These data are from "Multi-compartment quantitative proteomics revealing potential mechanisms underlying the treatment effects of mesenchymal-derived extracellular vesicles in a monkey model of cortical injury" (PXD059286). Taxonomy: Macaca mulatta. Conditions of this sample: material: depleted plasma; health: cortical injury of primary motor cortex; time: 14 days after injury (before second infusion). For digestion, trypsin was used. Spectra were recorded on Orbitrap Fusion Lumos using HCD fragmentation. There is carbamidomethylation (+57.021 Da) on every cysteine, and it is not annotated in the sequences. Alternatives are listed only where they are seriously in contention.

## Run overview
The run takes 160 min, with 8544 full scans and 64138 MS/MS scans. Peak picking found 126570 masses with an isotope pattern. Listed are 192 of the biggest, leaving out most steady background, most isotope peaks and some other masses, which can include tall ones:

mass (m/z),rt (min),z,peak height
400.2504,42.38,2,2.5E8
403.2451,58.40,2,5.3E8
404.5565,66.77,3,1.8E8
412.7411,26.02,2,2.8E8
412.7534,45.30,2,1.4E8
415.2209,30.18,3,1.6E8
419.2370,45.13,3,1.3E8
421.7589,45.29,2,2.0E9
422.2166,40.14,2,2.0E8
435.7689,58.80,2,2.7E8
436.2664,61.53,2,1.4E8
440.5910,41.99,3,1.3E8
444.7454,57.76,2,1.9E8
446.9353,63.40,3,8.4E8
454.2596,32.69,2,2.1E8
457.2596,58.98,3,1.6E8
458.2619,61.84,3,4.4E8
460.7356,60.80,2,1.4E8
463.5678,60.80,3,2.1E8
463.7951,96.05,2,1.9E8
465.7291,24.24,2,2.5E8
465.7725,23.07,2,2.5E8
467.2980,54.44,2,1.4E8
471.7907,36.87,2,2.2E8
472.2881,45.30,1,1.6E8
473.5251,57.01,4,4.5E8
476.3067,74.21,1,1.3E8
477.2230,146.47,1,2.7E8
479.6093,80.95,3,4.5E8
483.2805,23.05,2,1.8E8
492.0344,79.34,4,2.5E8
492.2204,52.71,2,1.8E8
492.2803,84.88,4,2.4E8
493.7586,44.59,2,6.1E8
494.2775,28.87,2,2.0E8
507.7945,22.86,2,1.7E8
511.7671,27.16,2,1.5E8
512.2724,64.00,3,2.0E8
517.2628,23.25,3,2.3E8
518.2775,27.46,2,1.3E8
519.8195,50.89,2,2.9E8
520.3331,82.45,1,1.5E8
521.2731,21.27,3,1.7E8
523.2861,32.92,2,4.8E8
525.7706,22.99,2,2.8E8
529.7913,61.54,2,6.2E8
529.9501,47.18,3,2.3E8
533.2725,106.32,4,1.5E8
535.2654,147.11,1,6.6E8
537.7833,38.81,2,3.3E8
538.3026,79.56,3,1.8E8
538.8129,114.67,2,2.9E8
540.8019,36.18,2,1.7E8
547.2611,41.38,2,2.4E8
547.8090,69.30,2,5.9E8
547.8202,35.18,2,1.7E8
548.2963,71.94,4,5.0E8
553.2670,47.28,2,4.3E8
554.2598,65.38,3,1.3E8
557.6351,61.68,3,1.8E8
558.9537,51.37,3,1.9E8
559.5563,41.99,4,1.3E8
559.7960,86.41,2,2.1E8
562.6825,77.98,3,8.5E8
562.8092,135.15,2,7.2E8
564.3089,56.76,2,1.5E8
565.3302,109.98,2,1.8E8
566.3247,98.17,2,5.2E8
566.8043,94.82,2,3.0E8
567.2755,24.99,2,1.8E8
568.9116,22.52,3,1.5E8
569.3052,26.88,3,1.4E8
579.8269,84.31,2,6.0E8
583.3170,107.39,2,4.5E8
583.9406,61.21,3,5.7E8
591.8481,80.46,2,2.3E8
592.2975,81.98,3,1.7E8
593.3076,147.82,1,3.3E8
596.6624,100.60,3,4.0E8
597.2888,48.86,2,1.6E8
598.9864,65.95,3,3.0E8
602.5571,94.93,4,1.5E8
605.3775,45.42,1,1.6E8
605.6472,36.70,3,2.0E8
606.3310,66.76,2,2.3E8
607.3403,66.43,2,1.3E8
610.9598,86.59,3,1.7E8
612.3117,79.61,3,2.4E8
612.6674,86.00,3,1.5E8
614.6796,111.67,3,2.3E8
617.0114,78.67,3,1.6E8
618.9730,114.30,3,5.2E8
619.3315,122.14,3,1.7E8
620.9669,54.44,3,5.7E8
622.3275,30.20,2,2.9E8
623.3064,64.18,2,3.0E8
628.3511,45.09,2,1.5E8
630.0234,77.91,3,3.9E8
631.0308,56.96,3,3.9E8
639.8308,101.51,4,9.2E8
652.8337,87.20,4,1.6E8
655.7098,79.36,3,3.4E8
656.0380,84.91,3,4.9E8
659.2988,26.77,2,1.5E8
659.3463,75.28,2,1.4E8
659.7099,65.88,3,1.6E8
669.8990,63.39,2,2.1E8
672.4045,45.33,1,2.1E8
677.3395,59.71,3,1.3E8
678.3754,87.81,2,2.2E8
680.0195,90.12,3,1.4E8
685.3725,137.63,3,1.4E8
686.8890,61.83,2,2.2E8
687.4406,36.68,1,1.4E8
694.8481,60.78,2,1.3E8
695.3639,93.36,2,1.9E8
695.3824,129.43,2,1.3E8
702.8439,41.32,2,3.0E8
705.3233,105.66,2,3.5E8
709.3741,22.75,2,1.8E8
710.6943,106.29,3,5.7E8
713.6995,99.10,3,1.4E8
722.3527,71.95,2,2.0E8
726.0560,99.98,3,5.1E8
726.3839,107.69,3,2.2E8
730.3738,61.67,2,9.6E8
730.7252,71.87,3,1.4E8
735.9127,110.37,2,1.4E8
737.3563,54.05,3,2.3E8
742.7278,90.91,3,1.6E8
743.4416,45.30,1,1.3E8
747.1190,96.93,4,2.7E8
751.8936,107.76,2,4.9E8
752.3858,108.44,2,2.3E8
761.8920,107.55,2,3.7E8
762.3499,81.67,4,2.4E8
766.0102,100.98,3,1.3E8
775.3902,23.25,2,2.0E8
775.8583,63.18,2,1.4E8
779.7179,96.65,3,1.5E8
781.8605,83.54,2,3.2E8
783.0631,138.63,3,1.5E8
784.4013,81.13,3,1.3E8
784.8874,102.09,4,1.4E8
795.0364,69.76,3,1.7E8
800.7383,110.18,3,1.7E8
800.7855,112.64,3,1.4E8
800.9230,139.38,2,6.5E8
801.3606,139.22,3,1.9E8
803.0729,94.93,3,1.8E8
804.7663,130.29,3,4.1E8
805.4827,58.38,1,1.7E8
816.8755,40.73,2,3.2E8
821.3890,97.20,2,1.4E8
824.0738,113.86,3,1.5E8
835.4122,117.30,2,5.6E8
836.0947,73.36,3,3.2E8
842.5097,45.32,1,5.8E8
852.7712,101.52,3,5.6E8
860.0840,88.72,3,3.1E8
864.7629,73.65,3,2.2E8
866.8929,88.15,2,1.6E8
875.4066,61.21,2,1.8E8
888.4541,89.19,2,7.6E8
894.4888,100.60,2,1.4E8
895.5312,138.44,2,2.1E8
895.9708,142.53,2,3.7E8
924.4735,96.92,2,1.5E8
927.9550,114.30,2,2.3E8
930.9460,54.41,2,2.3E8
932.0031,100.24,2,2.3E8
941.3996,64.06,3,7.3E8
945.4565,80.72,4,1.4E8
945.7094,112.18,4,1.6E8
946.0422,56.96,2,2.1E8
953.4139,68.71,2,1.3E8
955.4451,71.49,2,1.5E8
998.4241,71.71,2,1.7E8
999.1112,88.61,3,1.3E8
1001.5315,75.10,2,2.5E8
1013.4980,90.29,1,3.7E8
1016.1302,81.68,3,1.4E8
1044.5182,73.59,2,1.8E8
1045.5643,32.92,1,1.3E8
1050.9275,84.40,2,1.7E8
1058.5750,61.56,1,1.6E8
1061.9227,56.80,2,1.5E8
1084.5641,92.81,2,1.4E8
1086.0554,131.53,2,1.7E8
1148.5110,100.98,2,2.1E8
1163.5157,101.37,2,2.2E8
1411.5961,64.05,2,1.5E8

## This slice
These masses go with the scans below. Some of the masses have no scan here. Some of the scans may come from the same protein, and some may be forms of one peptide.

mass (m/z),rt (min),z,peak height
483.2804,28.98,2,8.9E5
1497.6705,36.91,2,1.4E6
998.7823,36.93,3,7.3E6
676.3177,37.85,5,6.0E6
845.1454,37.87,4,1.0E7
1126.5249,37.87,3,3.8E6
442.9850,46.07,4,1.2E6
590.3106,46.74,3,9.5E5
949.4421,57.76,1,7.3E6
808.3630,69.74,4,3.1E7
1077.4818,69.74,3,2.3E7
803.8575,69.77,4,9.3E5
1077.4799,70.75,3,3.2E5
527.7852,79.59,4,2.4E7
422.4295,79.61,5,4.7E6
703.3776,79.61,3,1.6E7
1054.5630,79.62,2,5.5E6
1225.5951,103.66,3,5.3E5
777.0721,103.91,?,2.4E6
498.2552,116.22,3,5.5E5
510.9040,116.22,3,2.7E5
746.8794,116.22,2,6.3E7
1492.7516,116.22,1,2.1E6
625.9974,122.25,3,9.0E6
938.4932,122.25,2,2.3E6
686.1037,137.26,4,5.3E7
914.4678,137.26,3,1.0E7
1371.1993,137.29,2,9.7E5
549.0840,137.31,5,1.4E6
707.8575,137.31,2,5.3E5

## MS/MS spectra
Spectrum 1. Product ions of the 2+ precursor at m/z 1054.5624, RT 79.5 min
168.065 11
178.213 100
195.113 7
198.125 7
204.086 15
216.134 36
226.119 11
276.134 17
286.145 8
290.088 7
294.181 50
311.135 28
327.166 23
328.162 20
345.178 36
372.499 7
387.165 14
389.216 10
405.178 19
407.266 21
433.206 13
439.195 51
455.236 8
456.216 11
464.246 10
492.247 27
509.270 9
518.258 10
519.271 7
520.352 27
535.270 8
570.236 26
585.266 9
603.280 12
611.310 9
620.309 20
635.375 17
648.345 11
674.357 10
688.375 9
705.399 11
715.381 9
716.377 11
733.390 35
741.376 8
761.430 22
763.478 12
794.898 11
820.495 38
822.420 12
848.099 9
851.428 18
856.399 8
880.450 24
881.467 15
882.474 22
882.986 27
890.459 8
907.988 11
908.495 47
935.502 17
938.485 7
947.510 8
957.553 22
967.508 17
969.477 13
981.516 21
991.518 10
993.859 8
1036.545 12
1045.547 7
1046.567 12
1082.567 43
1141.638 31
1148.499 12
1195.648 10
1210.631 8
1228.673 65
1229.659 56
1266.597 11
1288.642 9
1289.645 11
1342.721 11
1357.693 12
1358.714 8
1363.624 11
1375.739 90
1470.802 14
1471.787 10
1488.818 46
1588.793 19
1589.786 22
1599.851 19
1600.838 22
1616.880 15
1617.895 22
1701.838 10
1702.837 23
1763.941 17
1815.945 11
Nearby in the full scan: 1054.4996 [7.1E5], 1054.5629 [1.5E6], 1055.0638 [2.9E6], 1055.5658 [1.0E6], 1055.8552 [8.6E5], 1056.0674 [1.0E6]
Peptide call: SKEFQLFSSPHGKDLLFK
Probability correct: 99%
What each peak is:
| m/z | ion |
|---|---|
| 1375.739 | y12 |
| 1228.673 | y11 |
| 294.181 | y2 |
| 1488.818 | y13 |
| 820.495 | y7 |
| 345.178 | b3 |
| 216.134 | b2 |
| 733.390 | b6 |
| 1141.638 | y10 |
| 520.352 | y4 |
| 492.247 | b4 |
| 880.450 | b7 |
| 327.166 | b3-H2O |
| 882.474 | y15²⁺ |
| 1589.786 | b14 isotope |
| 1617.895 | y14 isotope |
| 957.553 | y8 |
| 981.516 | b17²⁺ |
| 407.266 | y3 |
| 620.309 | b5 |
| 1599.851 | y14-NH3 |
| 405.178 | int(EFQ) |
| 1588.793 | b14 |
| 851.428 | b15²⁺ |
| 635.375 | y5 |
| 276.134 | int(FQ) |
| 1763.941 | y15 |
| 1616.880 | y14 |
| 387.165 | int(EFQ-H2O) |
| 1470.802 | y13-H2O |
| 603.280 | b5-NH3 |
| 763.478 | y6 |
| 794.898 | b14²⁺ |
| 705.399 | a6 |
| 907.988 | b16²⁺ |
| 1289.645 | b11 isotope |
| 648.345 | int(PHGKDL) |
| 1471.787 | y13-NH3 |
| 1701.838 | b15 |
| 389.216 | int(FQL) |
| 1288.642 | b11 |
| 688.375 | y12²⁺ |
| 715.381 | b6-H2O |
| 1358.714 | y12-NH3 |
| 938.485 | y16-NH3²⁺ |
| 1045.547 | precursor-H2O²⁺ |
| 198.125 | b2-H2O |

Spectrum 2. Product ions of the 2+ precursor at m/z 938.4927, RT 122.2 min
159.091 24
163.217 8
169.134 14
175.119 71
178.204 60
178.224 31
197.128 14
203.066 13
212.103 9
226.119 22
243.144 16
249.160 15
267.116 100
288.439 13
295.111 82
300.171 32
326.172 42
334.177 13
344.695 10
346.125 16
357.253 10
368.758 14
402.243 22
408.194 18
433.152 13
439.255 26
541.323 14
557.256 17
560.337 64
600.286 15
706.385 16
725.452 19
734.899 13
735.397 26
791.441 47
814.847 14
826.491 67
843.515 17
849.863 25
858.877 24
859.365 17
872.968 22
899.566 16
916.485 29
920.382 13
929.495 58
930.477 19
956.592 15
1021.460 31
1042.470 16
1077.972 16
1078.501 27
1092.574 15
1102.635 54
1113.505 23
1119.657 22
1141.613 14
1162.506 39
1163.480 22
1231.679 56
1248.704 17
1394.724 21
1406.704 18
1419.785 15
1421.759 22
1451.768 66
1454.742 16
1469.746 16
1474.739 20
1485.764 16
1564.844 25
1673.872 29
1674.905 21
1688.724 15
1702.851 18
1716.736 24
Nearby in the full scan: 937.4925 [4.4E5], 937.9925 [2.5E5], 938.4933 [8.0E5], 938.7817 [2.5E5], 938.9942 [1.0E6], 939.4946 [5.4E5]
Peptide call: MYLGYEYITAIRNLR
Probability correct: 99%
What each peak is:
| m/z | ion |
|---|---|
| 267.116 | a2 |
| 295.111 | b2 |
| 175.119 | y1 |
| 826.491 | y7-NH3 |
| 1451.768 | y12-NH3 |
| 560.337 | y9²⁺ |
| 929.495 | precursor-H2O²⁺ |
| 1231.679 | y10-NH3 |
| 1102.635 | y9-NH3 |
| 791.441 | y13²⁺ |
| 1564.844 | y13-NH3 |
| 872.968 | y14²⁺ |
| 402.243 | y3 |
| 1119.657 | y9 |
| 1394.724 | y11-NH3 |
| 1474.739 | b12 |
| 408.194 | b3 |
| 1248.704 | y10 |
| 843.515 | y7 |
| 706.385 | y11²⁺ |
| 956.592 | y8 |
| 541.323 | y4-NH3 |
| 734.899 | y12²⁺ |
| 334.177 | int(YLG) |
| 920.382 | b7 |

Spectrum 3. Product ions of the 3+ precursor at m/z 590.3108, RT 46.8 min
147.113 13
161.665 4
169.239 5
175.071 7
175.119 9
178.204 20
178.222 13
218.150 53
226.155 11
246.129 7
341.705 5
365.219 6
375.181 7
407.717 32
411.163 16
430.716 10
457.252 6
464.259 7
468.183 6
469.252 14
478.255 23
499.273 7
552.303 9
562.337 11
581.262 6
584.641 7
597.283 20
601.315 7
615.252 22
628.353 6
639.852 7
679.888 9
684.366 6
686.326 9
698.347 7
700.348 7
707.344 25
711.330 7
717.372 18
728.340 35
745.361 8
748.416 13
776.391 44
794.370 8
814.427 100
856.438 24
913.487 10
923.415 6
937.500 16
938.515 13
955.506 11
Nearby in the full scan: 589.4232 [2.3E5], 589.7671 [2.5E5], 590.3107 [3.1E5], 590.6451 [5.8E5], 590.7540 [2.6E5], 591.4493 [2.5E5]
Peptide call: DSAHGFLKVPPRMDAK
Probability correct: 99%
What each peak is:
| m/z | ion |
|---|---|
| 814.427 | y7 |
| 218.150 | y2 |
| 776.391 | b14²⁺ |
| 728.340 | b7 |
| 407.717 | y7²⁺ |
| 856.438 | b8 |
| 478.255 | b9²⁺ |
| 615.252 | b6 |
| 597.283 | int(PPRMD) |
| 717.372 | y6 |
| 937.500 | b9-H2O |
| 411.163 | b4 |
| 469.252 | b9-H2O²⁺ |
| 147.113 | y1 |
| 748.416 | y13²⁺ |
| 955.506 | b9 |
| 913.487 | y8 |
| 679.888 | y12²⁺ |
| 175.071 | a2 |
| 700.348 | y6-NH3 |
| 584.641 | precursor-NH3³⁺ |
| 457.252 | y8²⁺ |
| 468.183 | b5 |

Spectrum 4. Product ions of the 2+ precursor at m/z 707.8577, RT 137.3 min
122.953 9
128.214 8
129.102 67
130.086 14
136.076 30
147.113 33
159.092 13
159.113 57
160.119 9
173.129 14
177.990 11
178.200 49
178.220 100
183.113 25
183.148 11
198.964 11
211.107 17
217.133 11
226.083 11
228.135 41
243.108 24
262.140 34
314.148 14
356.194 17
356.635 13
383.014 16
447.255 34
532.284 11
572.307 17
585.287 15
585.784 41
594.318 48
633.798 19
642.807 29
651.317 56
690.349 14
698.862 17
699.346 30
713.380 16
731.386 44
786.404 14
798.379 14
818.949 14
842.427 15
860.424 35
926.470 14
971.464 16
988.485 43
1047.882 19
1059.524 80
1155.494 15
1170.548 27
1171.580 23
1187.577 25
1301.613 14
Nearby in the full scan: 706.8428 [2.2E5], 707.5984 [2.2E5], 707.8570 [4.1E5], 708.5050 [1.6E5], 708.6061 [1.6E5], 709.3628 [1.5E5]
Peptide call: LNQAQEHFGKDK
Probability correct: 99%
What each peak is:
| m/z | ion |
|---|---|
| 1059.524 | y9 |
| 129.102 | y1-H2O |
| 651.317 | y11²⁺ |
| 594.318 | y5 |
| 731.386 | y6 |
| 988.485 | y8 |
| 228.135 | b2 |
| 585.784 | y10-NH3²⁺ |
| 860.424 | y7 |
| 262.140 | y2 |
| 447.255 | y4 |
| 147.113 | y1 |
| 699.346 | precursor-NH3²⁺ |
| 642.807 | y11-NH3²⁺ |
| 1170.548 | y10-NH3 |
| 1187.577 | y10 |
| 243.108 | int(NQ) |
| 356.194 | b3 |
| 211.107 | b2-NH3 |
| 698.862 | precursor-H2O²⁺ |
| 971.464 | y8-NH3 |
| 713.380 | y6-H2O |
| 585.287 | y10-H2O²⁺ |
| 842.427 | y7-H2O |
| 1301.613 | y11 |
| 314.148 | int(NQA) |
| 130.086 | y1-NH3 |

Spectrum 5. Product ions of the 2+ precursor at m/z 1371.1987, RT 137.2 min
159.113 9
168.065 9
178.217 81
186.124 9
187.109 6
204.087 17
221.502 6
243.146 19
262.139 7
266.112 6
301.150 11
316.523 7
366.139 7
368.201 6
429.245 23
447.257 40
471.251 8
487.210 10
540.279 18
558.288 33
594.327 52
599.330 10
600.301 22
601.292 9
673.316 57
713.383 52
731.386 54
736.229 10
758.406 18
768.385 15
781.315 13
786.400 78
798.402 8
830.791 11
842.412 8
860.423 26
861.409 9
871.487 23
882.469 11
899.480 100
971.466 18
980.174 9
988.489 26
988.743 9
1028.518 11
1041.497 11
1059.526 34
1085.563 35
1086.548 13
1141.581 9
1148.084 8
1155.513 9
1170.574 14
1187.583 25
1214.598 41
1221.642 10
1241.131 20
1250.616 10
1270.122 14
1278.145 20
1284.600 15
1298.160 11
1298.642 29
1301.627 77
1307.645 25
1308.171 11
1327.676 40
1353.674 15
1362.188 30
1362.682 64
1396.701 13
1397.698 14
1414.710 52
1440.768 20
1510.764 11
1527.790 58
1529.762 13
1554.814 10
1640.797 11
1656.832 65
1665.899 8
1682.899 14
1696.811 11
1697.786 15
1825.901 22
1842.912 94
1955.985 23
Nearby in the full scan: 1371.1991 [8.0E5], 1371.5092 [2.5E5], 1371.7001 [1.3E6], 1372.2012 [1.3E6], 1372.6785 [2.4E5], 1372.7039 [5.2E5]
Compared with scan 4, the neutral mass is about 1326.68 Da heavier. The two peak together, so the shorter may have broken off the longer in the ion source. The peaks in common include that scan's y4, y5, y6, y7, y8, y9, y10 and y11. Shifted by that mass: that scan's b2 to 1554.814 (b14 here), b3 to 1682.899 (b15 here).
Peptide call: SVGGKEDLIWELLNQAQEHFGKDK
Probability correct: 99%
What each peak is:
| m/z | ion |
|---|---|
| 899.480 | b9 |
| 1842.912 | y15 |
| 786.400 | b8 |
| 1301.627 | y11 |
| 1656.832 | y14 |
| 1362.682 | precursor-NH3²⁺ |
| 1527.790 | y13 |
| 673.316 | b7 |
| 731.386 | y6 |
| 713.383 | y6-H2O |
| 594.327 | y5 |
| 1414.710 | y12 |
| 1214.598 | b11 |
| 1327.676 | b12 |
| 447.257 | y4 |
| 1085.563 | b10 |
| 1059.526 | y9 |
| 558.288 | b6 |
| 1362.188 | precursor-H2O²⁺ |
| 988.489 | y8 |
| 860.423 | y7 |
| 1187.583 | y10 |
| 871.487 | a9 |
| 429.245 | b5 |
| 1955.985 | y16 |
| 1825.901 | y15-NH3 |
| 1440.768 | b13 |
| 1278.145 | y22²⁺ |
| 1241.131 | y21-NH3²⁺ |
| 243.146 | int(GGK) |
| 971.466 | y8-NH3 |
| 540.279 | b6-H2O |
| 758.406 | a8 |
| 768.385 | b8-H2O |
| 1284.600 | y11-NH3 |
| 1682.899 | b15 |
| 1397.698 | y12-NH3 |
| 1396.701 | y12-H2O |
| 882.469 | b9-NH3 |
| 1298.160 | b23²⁺ |
| 1510.764 | y13-NH3 |
| 301.150 | b4 |
| 1041.497 | y9-H2O |
| 1554.814 | b14 |
| 186.124 | int(GK) |
| 159.113 | a2 |
| 842.412 | y7-H2O |
| 1148.084 | b20²⁺ |
| 262.139 | y2 |
| 187.109 | b2 |

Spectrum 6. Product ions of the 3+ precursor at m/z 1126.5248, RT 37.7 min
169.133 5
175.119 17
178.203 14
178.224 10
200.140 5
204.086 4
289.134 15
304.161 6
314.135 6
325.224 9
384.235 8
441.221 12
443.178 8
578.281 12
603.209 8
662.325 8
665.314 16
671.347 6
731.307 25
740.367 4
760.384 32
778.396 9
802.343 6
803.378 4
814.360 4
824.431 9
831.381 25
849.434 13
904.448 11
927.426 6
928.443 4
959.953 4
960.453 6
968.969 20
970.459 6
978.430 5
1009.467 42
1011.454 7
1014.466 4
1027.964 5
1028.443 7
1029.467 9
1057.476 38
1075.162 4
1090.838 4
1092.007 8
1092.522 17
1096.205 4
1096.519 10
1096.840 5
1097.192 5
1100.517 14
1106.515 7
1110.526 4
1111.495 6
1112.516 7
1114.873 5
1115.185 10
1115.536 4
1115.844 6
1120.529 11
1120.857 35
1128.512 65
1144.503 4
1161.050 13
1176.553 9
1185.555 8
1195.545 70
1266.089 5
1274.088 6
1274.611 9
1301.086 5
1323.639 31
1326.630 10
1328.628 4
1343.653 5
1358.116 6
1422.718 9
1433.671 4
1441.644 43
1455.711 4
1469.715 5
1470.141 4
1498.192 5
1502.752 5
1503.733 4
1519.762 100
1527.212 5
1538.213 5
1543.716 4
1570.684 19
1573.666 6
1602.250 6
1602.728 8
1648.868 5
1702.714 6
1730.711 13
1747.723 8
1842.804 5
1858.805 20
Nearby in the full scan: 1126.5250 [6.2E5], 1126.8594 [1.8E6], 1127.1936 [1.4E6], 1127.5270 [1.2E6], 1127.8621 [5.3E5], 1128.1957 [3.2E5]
Peptide call: NLREGTCPEAPTDECKPVKWCALSHHER
Probability correct: 99%
What each peak is:
| m/z | ion |
|---|---|
| 1519.762 | y12 |
| 1195.545 | y9 |
| 1128.512 | b10 |
| 1441.644 | b13 |
| 1009.467 | y8 |
| 1057.476 | b9 |
| 1120.857 | precursor-NH3³⁺ |
| 760.384 | y12²⁺ |
| 1323.639 | y10 |
| 831.381 | b7 |
| 731.307 | int(PTDECK) |
| 1858.805 | b16 |
| 968.969 | y15²⁺ |
| 1570.684 | b14 |
| 175.119 | y1 |
| 665.314 | y5 |
| 289.134 | int(CK) |
| 1100.517 | a10 |
| 849.434 | y7 |
| 1730.711 | b15 |
| 1161.050 | y19²⁺ |
| 578.281 | y4 |
| 441.221 | y3 |
| 904.448 | y14²⁺ |
| 1120.529 | precursor-H2O³⁺ |
| 1326.630 | b12 |
| 824.431 | y13²⁺ |
| 778.396 | y6 |
| 1176.553 | b20-NH3²⁺ |
| 325.224 | int(KPV) |
| 1422.718 | y11 |
| 603.209 | int(PTDEC) |
| 1092.007 | b19²⁺ |
| 384.235 | b3 |
| 443.178 | int(PTDE) |
| 662.325 | y10²⁺ |
| 960.453 | y15-NH3²⁺ |
| 1274.088 | y21²⁺ |
| 304.161 | y2 |
| 1111.495 | b10-NH3 |
| 1702.714 | a15 |
| 314.135 | int(PTD) |
| 671.347 | b6 |
| 1602.250 | b27²⁺ |
| 1027.964 | b18²⁺ |
| 978.430 | b17²⁺ |
| 1502.752 | y12-NH3 |
| 200.140 | a2 |
| 928.443 | b8 |
| 959.953 | y15-H2O²⁺ |
| 814.360 | b7-NH3 |

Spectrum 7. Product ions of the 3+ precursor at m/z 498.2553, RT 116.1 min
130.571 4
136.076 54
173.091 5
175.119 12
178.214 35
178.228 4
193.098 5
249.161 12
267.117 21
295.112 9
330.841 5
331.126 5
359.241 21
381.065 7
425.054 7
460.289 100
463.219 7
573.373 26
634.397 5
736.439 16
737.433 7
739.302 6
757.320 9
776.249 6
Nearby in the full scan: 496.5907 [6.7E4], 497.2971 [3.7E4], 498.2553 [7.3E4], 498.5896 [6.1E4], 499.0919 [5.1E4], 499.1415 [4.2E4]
Relative to scan 2, the neutral mass is about 383.23 Da lighter. Recurring here: scan 2's b2 and y1. Shifted by that mass: that scan's y7 to 460.289 (y4 here), y8 to 573.373 (y5 here), y9 to 736.439 (y6 here).
Peptide call: MYLGYEYITAIR
Probability correct: 99%
What each peak is:
| m/z | ion |
|---|---|
| 460.289 | y4 |
| 136.076 | imm Y |
| 573.373 | y5 |
| 267.117 | a2 |
| 359.241 | y3 |
| 736.439 | y6 |
| 175.119 | y1 |
| 757.320 | b6 |
| 295.112 | b2 |
| 463.219 | int(LGYE) |
| 173.091 | int(TA) |

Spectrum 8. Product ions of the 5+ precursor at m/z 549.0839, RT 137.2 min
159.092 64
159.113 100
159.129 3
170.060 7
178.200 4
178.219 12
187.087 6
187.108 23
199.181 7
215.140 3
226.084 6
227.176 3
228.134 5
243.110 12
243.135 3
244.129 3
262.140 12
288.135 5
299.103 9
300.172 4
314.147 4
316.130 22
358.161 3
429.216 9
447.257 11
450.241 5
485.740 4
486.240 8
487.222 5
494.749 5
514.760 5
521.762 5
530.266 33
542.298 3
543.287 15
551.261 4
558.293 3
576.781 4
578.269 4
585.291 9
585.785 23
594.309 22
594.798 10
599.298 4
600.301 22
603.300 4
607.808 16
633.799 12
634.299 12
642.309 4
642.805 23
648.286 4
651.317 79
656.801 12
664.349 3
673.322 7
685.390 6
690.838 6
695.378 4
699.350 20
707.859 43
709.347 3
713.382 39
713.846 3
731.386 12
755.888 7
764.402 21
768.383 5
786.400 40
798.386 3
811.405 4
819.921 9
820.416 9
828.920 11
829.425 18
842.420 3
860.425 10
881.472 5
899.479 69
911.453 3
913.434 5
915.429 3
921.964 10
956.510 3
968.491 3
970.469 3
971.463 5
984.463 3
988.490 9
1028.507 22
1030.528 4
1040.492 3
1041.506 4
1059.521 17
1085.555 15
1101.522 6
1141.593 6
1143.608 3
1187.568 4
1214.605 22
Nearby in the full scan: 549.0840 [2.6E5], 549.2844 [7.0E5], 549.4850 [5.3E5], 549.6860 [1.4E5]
The same neutral mass as scan 5, in a different charge state and at about the same time. Recurring here: that scan's b10, b11, y2, y4, y6, y7, y8 and y9.
Peptide call: SVGGKEDLIWELLNQAQEHFGKDK
Probability correct: 99%
What each peak is:
| m/z | ion |
|---|---|
| 159.113 | a2 |
| 651.317 | y11²⁺ |
| 899.479 | b9 |
| 159.092 | imm W |
| 707.859 | y12²⁺ |
| 786.400 | b8 |
| 713.382 | y6-H2O |
| 530.266 | y9²⁺ |
| 642.805 | y11-NH3²⁺ |
| 585.785 | y10-NH3²⁺ |
| 187.108 | b2 |
| 316.130 | int(WE) |
| 1214.605 | b11 |
| 764.402 | y13²⁺ |
| 699.350 | y12-NH3²⁺ |
| 829.425 | y14²⁺ isotope |
| 1059.521 | y9 |
| 607.808 | b11²⁺ |
| 543.287 | b10²⁺ |
| 1085.555 | b10 |
| 731.386 | y6 |
| 243.110 | int(NQ) |
| 262.140 | y2 |
| 828.920 | y14²⁺ |
| 447.257 | y4 |
| 921.964 | y15²⁺ |
| 860.425 | y7 |
| 820.416 | y14-NH3²⁺ |
| 988.490 | y8 |
| 429.216 | int(IWE) |
| 585.291 | y10-H2O²⁺ |
| 819.921 | y14-H2O²⁺ |
| 486.240 | y8-NH3²⁺ |
| 755.888 | y13-NH3²⁺ |
| 673.322 | b7 |
| 199.181 | int(LI-CO) |
| 768.383 | b8-H2O |
| 288.135 | int(WE-CO) |
| 494.749 | y8²⁺ |
| 881.472 | b9-H2O |
| 971.463 | y8-NH3 |
| 450.241 | b9²⁺ |
| 228.134 | int(LN) |
| 642.309 | y11-H2O²⁺ |
| 300.172 | int(IW) |
| 1041.506 | y9-H2O |
| 314.147 | int(NQA) |
| 599.298 | b11-NH3²⁺ |
| 485.740 | y8-H2O²⁺ |
| 970.469 | y8-H2O |
| 243.135 | int(EL) |
| 558.293 | b6 |
| 542.298 | int(LIWE) |
| 358.161 | int(EDL) |
| 842.420 | y7-H2O |
| 227.176 | int(LI) |
| 664.349 | b12²⁺ |
| 244.129 | b3 |
| 215.140 | int(EL-CO) |

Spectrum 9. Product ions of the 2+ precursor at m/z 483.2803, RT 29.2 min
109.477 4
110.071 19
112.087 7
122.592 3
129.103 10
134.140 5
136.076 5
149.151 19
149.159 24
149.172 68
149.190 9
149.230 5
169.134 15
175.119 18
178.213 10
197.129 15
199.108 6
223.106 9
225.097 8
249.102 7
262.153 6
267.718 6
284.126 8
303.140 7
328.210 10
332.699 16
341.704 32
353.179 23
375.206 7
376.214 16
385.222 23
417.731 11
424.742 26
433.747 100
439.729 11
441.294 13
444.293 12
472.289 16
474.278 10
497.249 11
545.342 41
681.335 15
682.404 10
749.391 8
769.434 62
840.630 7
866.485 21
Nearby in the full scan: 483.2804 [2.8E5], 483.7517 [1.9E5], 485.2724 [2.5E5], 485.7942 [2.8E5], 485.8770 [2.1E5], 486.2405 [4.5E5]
Peptide call: VPSHTVVAR
Probability correct: 99%
What each peak is:
| m/z | ion |
|---|---|
| 433.747 | y8²⁺ |
| 769.434 | y7 |
| 545.342 | y5 |
| 341.704 | y6²⁺ |
| 424.742 | y8-H2O²⁺ |
| 385.222 | y7²⁺ |
| 866.485 | y8 |
| 110.071 | imm H |
| 175.119 | y1 |
| 376.214 | y7-H2O²⁺ |
| 332.699 | y6-H2O²⁺ |
| 169.134 | a2 |
| 197.129 | b2 |
| 444.293 | y4 |
| 682.404 | y6 |
| 474.278 | precursor-H2O²⁺ |
| 225.097 | int(SH) |
| 112.087 | imm R-NH3 |

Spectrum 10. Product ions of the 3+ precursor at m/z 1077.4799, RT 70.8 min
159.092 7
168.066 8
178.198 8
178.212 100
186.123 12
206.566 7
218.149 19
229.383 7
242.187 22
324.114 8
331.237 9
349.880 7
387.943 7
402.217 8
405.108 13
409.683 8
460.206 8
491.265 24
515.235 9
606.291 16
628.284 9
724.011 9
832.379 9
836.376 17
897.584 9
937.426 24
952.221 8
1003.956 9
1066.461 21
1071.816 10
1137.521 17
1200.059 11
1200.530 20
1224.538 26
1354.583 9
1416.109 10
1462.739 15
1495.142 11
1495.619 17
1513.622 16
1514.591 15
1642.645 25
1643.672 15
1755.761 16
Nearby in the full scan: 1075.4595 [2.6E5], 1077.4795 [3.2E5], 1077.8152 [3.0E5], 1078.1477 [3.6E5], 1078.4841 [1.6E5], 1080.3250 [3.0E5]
Peptide call: LKCDEWSVNSAGKIECESAETTEDCIAK
Probability correct: 99%
What each peak is:
| m/z | ion |
|---|---|
| 1224.538 | y11 |
| 1642.645 | y14 |
| 491.265 | y4 |
| 937.426 | y8 |
| 242.187 | b2 |
| 1066.461 | y9 |
| 218.149 | y2 |
| 1137.521 | y10 |
| 1495.619 | y13-H2O |
| 836.376 | y7 |
| 1513.622 | y13 |
| 606.291 | y5 |
| 1755.761 | y15 |
| 405.108 | int(CDE) |
| 186.123 | int(GK) |
| 1200.059 | y22²⁺ |
| 1495.142 | y26²⁺ |
| 1071.816 | precursor-NH3³⁺ |
| 832.379 | b6 |
| 1003.956 | b17²⁺ |
| 628.284 | b5-H2O |
| 331.237 | y3 |
| 460.206 | b7²⁺ |
| 409.683 | y7-H2O²⁺ |
| 402.217 | b3 |
| 159.092 | imm W |

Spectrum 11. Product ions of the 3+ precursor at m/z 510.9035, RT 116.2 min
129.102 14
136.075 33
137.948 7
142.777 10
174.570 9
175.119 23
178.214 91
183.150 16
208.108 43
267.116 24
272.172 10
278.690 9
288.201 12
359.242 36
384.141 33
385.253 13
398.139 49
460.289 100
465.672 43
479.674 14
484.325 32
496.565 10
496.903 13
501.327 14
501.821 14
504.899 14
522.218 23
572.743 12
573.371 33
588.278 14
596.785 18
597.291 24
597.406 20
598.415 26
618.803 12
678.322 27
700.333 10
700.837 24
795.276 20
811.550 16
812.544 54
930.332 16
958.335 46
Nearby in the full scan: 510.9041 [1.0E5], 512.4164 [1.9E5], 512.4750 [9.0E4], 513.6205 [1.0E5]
Against scan 7, this peptide measures about 37.94 Da heavier. The peaks in common include scan 7's y1, y3, y4 and y5. Moved by the same mass: that scan's b6 to 795.276.
Peptide call: MYLGYEYITAIR with a calcium ion in place of two protons (+37.947 Da); the site is not settled
Probability correct: 90%
What each peak is:
| m/z | ion |
|---|---|
| 460.289 | y4 |
| 958.335 | b7 |
| 359.242 | y3 |
| 136.075 | imm Y |
| 573.371 | y5 |
| 267.116 | a2 |
| 175.119 | y1 |
| 795.276 | b6 |
| 504.899 | precursor-H2O³⁺ |
| 288.201 | y2 |
| 618.803 | y10²⁺ |
| 700.333 | y11²⁺ |

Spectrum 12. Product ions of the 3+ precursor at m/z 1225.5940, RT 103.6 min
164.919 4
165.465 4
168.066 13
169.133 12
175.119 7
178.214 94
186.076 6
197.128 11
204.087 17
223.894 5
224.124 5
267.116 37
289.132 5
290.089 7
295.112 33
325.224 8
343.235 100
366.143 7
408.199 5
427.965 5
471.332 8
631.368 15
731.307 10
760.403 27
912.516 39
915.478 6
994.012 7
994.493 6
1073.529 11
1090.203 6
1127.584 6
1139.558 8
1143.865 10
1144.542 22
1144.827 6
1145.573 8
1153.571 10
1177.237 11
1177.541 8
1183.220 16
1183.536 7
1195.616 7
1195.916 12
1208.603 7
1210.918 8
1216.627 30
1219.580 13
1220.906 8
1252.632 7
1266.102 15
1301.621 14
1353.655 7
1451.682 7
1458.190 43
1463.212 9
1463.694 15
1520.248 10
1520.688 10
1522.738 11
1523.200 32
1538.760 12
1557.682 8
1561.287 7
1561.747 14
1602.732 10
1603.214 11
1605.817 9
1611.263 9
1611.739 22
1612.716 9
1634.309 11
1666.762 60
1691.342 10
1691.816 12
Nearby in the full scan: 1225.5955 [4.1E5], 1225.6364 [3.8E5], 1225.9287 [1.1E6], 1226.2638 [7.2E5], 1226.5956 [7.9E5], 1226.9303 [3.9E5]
Against scan 2, the neutral mass is about 1798.79 Da heavier. Shared peaks include that scan's b2 and b3. Shifted by that mass, divided by the ion's charge: that scan's y12²⁺ to 1634.309 (y28²⁺ here).
Peptide call: MYLGYEYITAIRNLREGTCPEAPTDECKPVK
Probability correct: 90%
What each peak is:
| m/z | ion |
|---|---|
| 343.235 | y3 |
| 1666.762 | b28²⁺ |
| 1458.190 | b25²⁺ |
| 267.116 | a2 |
| 295.112 | b2 |
| 760.403 | y6 |
| 1144.542 | b19-NH3²⁺ |
| 631.368 | y5 |
| 1266.102 | b21²⁺ |
| 1301.621 | b22²⁺ |
| 1219.580 | precursor-H2O³⁺ |
| 169.133 | int(PV-CO) |
| 1073.529 | y9 |
| 197.128 | int(PV) |
| 1522.738 | b26²⁺ |
| 1634.309 | y28²⁺ |
| 731.307 | int(PTDECK) |
| 1602.732 | b27²⁺ |
| 325.224 | y3-H2O |
| 471.332 | y4 |
| 1353.655 | y12-NH3 |
| 994.012 | b16²⁺ |
| 408.199 | b3 |
| 289.132 | int(CK) |

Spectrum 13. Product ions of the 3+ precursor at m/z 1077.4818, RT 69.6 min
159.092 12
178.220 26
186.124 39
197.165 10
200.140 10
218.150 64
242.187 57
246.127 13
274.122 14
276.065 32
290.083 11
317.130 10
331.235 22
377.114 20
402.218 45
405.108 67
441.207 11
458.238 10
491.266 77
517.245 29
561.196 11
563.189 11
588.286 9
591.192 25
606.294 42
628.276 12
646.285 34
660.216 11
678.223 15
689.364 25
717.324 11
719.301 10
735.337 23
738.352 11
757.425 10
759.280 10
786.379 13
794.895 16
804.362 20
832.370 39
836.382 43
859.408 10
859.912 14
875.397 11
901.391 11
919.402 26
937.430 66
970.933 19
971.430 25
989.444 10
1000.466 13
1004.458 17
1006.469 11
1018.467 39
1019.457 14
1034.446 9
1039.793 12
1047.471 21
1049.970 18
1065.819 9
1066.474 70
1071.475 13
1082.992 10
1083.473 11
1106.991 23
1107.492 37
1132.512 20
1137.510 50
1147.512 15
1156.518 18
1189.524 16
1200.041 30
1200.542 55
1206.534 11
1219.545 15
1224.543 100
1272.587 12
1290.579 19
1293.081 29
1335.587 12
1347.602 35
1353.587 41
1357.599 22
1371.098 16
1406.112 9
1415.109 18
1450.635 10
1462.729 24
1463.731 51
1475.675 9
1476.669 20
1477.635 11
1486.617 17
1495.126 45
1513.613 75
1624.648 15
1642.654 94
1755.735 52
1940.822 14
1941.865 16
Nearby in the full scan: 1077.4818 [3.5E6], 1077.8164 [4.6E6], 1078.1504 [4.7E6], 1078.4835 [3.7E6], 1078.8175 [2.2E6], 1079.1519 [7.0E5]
Same precursor as scan 10. Shared peaks include that scan's y9, y10, y11, y13, y14, y15, y22²⁺ and y26²⁺.
Peptide call: LKCDEWSVNSAGKIECESAETTEDCIAK
Probability correct: 99%
What each peak is:
| m/z | ion |
|---|---|
| 1224.543 | y11 |
| 1642.654 | y14 |
| 491.266 | y4 |
| 1513.613 | y13 |
| 1066.474 | y9 |
| 405.108 | int(CDE) |
| 937.430 | y8 |
| 218.150 | y2 |
| 242.187 | b2 |
| 1200.542 | y22²⁺ isotope |
| 1755.735 | y15 |
| 1137.510 | y10 |
| 1495.126 | y26²⁺ |
| 402.218 | b3 |
| 836.382 | y7 |
| 606.294 | y5 |
| 1353.587 | y12 |
| 1018.467 | b8 |
| 832.370 | b6 |
| 186.124 | int(GK) |
| 1107.492 | y20²⁺ isotope |
| 1347.602 | b12 |
| 646.285 | b5 |
| 276.065 | int(CD) |
| 1200.041 | y22²⁺ |
| 1293.081 | y23²⁺ |
| 517.245 | b4 |
| 919.402 | b7 |
| 591.192 | int(CDEW) |
| 971.430 | y17²⁺ isotope |
| 1106.991 | y20²⁺ |
| 735.337 | y6 |
| 331.235 | y3 |
| 1357.599 | y24²⁺ |
| 1047.471 | b18²⁺ |
| 1132.512 | b9 |
| 377.114 | int(CES) |
| 1290.579 | b11 |
| 970.933 | y17²⁺ |
| 1415.109 | y25²⁺ |
| 1156.518 | y21²⁺ |
| 1049.970 | y19²⁺ |
| 1486.617 | y26-NH3²⁺ |
| 794.895 | b14²⁺ |
| 1189.524 | b21-NH3²⁺ |
| 1147.512 | b20²⁺ |
| 1219.545 | b10 |
| 1624.648 | y14-H2O |
| 859.912 | b15²⁺ isotope |
| 274.122 | int(WS) |
| 786.379 | b14-NH3²⁺ |
| 1000.466 | b8-H2O |
| 1071.475 | precursor-H2O³⁺ |
| 159.092 | imm W |
| 1335.587 | y12-H2O |
| 1039.793 | y27³⁺ |
| 628.276 | b5-H2O |
| 717.324 | y6-H2O |
| 290.083 | int(EC) |
| 901.391 | b7-H2O |
| 1206.534 | y11-H2O |
| 738.352 | b13²⁺ |
| 859.408 | b15²⁺ |
| 1082.992 | b19²⁺ |
| 200.140 | y2-H2O |
| 588.286 | y5-H2O |
| 1406.112 | y25-H2O²⁺ |

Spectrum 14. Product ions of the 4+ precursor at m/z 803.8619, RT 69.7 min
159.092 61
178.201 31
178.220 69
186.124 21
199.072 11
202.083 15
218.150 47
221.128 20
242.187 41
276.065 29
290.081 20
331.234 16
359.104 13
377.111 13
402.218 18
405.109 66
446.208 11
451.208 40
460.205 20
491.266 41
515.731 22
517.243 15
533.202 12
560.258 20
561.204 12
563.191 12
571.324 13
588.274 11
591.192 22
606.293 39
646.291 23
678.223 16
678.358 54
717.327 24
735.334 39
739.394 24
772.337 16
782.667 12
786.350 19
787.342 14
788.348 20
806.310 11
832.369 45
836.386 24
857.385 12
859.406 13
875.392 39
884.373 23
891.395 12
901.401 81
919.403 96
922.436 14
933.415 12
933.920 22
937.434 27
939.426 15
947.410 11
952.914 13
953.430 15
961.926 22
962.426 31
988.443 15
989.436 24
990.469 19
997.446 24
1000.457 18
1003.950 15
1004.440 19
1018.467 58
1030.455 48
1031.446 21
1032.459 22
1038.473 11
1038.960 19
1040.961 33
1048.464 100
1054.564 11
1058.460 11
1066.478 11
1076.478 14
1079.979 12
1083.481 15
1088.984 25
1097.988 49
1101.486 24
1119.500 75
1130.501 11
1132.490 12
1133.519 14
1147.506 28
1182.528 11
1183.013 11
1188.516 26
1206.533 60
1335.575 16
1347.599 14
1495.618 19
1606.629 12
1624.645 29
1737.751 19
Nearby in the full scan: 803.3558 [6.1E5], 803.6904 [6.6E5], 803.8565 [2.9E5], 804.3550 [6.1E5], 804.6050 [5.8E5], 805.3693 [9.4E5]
Peptide call: no confident match

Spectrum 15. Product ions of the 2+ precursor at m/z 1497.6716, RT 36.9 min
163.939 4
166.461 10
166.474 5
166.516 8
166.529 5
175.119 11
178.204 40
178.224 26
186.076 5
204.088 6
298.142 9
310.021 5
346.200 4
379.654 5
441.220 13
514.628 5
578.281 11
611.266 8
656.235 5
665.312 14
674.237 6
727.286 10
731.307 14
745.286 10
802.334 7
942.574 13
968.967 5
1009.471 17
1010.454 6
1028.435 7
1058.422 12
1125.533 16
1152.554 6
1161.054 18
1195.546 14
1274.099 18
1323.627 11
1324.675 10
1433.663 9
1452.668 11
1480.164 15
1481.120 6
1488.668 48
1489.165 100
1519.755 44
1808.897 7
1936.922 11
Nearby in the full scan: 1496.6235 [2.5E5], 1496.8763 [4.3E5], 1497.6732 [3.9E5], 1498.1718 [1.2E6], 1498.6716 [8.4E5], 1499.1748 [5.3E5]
Relative to scan 6, this peptide measures about 383.22 Da lighter. Shared peaks include scan 6's y5, y8, y9, y10, y12, y15²⁺, y19²⁺ and y21²⁺. Moved by the same mass: scan 6's b9 to 674.237 (b6 here), b10 to 745.286 (b7 here), b13 to 1058.422 (b10 here).
Peptide call: EGTCPEAPTDECKPVKWCALSHHER
Probability correct: 99%
What each peak is:
| m/z | ion |
|---|---|
| 1489.165 | precursor-NH3²⁺ |
| 1488.668 | precursor-H2O²⁺ |
| 1519.755 | y12 |
| 1274.099 | y21²⁺ |
| 1161.054 | y19²⁺ |
| 1009.471 | y8 |
| 1125.533 | y18²⁺ |
| 1195.546 | y9 |
| 731.307 | int(PTDECK) |
| 665.312 | y5 |
| 441.220 | y3 |
| 1058.422 | b10 |
| 1323.627 | y10 |
| 175.119 | y1 |
| 1936.922 | y15 |
| 578.281 | y4 |
| 727.286 | b7-H2O |
| 745.286 | b7 |
| 298.142 | int(PEA) |
| 611.266 | int(PEAPTD) |
| 674.237 | b6 |
| 1152.554 | y19-NH3²⁺ |
| 656.235 | b6-H2O |
| 968.967 | y15²⁺ |

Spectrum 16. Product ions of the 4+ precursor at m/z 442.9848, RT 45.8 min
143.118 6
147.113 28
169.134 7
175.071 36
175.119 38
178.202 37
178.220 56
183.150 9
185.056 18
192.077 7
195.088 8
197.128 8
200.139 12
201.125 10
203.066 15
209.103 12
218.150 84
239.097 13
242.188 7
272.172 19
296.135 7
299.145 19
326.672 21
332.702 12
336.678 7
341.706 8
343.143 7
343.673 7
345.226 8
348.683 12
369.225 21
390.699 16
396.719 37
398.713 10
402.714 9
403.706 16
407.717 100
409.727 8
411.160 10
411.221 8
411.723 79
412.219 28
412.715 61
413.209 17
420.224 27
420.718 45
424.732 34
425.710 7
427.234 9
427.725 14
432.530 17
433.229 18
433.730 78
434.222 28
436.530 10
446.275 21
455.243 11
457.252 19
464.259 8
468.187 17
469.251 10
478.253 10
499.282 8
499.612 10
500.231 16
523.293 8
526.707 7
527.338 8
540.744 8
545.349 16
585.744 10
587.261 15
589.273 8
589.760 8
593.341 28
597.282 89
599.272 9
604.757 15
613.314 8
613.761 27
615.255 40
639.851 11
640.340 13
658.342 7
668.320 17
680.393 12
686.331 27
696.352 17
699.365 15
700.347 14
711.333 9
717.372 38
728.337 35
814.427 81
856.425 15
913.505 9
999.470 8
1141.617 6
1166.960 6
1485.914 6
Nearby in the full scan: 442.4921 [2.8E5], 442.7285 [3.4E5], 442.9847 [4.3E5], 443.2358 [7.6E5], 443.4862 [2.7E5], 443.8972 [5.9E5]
The same neutral mass as scan 3, at another charge. Shared peaks include scan 3's b9²⁺, y1, y2, y6, y7, y7²⁺, y8 and y8²⁺.
Peptide call: DSAHGFLKVPPRMDAK
Probability correct: 99%
What each peak is:
| m/z | ion |
|---|---|
| 407.717 | y7²⁺ |
| 597.282 | int(PPRMD) |
| 218.150 | y2 |
| 814.427 | y7 |
| 615.255 | b6 |
| 717.372 | y6 |
| 175.071 | a2 |
| 728.337 | b7 |
| 147.113 | y1 |
| 446.275 | int(GFLK) |
| 457.252 | y8²⁺ |
| 185.056 | b2-H2O |
| 468.187 | b5 |
| 668.320 | int(PPRMDA) |
| 500.231 | int(PRMD) |
| 203.066 | b2 |
| 856.425 | b8 |
| 699.365 | y6-H2O |
| 587.261 | a6 |
| 700.347 | y6-NH3 |
| 200.139 | y2-H2O |
| 455.243 | int(HGFL) |
| 411.160 | b4 |
| 398.713 | y7-H2O²⁺ |
| 201.125 | y2-NH3 |
| 478.253 | b9²⁺ |
| 469.251 | b9-H2O²⁺ |
| 499.612 | y13³⁺ isotope |
| 913.505 | y8 |
| 499.282 | y13³⁺ |
| 296.135 | int(SAH) |

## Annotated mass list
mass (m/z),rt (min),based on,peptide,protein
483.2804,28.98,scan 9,VPSHTVVAR,Serotransferrin (A0A5K1UJL3)
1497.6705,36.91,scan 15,EGTCPEAPTDECKPVKWCALSHHER,Serotransferrin (A0A5K1UJL3)
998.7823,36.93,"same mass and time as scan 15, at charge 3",EGTCPEAPTDECKPVKWCALSHHER,Serotransferrin (A0A5K1UJL3)
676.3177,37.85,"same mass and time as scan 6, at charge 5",NLREGTCPEAPTDECKPVKWCALSHHER,Serotransferrin (A0A5K1UJL3)
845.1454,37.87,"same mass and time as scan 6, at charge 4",NLREGTCPEAPTDECKPVKWCALSHHER,Serotransferrin (A0A5K1UJL3)
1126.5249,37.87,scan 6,NLREGTCPEAPTDECKPVKWCALSHHER,Serotransferrin (A0A5K1UJL3)
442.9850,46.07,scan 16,DSAHGFLKVPPRMDAK,Serotransferrin (A0A5K1UJL3)
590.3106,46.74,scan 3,DSAHGFLKVPPRMDAK,Serotransferrin (A0A5K1UJL3)
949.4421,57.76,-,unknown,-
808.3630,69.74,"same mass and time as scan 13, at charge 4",LKCDEWSVNSAGKIECESAETTEDCIAK,Serotransferrin (A0A5K1UJL3)
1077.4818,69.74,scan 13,LKCDEWSVNSAGKIECESAETTEDCIAK,Serotransferrin (A0A5K1UJL3)
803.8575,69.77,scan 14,unknown,-
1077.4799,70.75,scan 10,LKCDEWSVNSAGKIECESAETTEDCIAK,Serotransferrin (A0A5K1UJL3)
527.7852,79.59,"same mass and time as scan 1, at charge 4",SKEFQLFSSPHGKDLLFK,Serotransferrin (A0A5K1UJL3)
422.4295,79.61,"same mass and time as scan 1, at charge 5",SKEFQLFSSPHGKDLLFK,Serotransferrin (A0A5K1UJL3)
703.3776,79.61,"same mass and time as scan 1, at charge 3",SKEFQLFSSPHGKDLLFK,Serotransferrin (A0A5K1UJL3)
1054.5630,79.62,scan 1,SKEFQLFSSPHGKDLLFK,Serotransferrin (A0A5K1UJL3)
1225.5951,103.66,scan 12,MYLGYEYITAIRNLREGTCPEAPTDECKPVK,Serotransferrin (A0A5K1UJL3)
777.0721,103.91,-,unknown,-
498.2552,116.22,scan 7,MYLGYEYITAIR,Serotransferrin (A0A5K1UJL3)
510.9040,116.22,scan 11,MYLGYEYITAIR + a calcium ion in place of two protons (+37.947 Da) (site open),Serotransferrin (A0A5K1UJL3)
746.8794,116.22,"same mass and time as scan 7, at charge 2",MYLGYEYITAIR,Serotransferrin (A0A5K1UJL3)
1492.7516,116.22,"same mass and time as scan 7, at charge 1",MYLGYEYITAIR,Serotransferrin (A0A5K1UJL3)
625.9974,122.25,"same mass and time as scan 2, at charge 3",MYLGYEYITAIRNLR,Serotransferrin (A0A5K1UJL3)
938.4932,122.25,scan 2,MYLGYEYITAIRNLR,Serotransferrin (A0A5K1UJL3)
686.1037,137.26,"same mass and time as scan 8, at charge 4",SVGGKEDLIWELLNQAQEHFGKDK,Serotransferrin (A0A5K1UJL3)
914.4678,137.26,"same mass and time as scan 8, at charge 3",SVGGKEDLIWELLNQAQEHFGKDK,Serotransferrin (A0A5K1UJL3)
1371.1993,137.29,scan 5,SVGGKEDLIWELLNQAQEHFGKDK,Serotransferrin (A0A5K1UJL3)
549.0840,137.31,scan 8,SVGGKEDLIWELLNQAQEHFGKDK,Serotransferrin (A0A5K1UJL3)
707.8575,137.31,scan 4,LNQAQEHFGKDK,Serotransferrin (A0A5K1UJL3)

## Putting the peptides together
- Scans 1, 2, 3, 4, 5, 6, 7, 8, 9, 10, 11, 12, 13, 15 and 16: 11 peptides of Serotransferrin (TF, A0A5K1UJL3). These scans cover residues 265-399 of its 698 residues.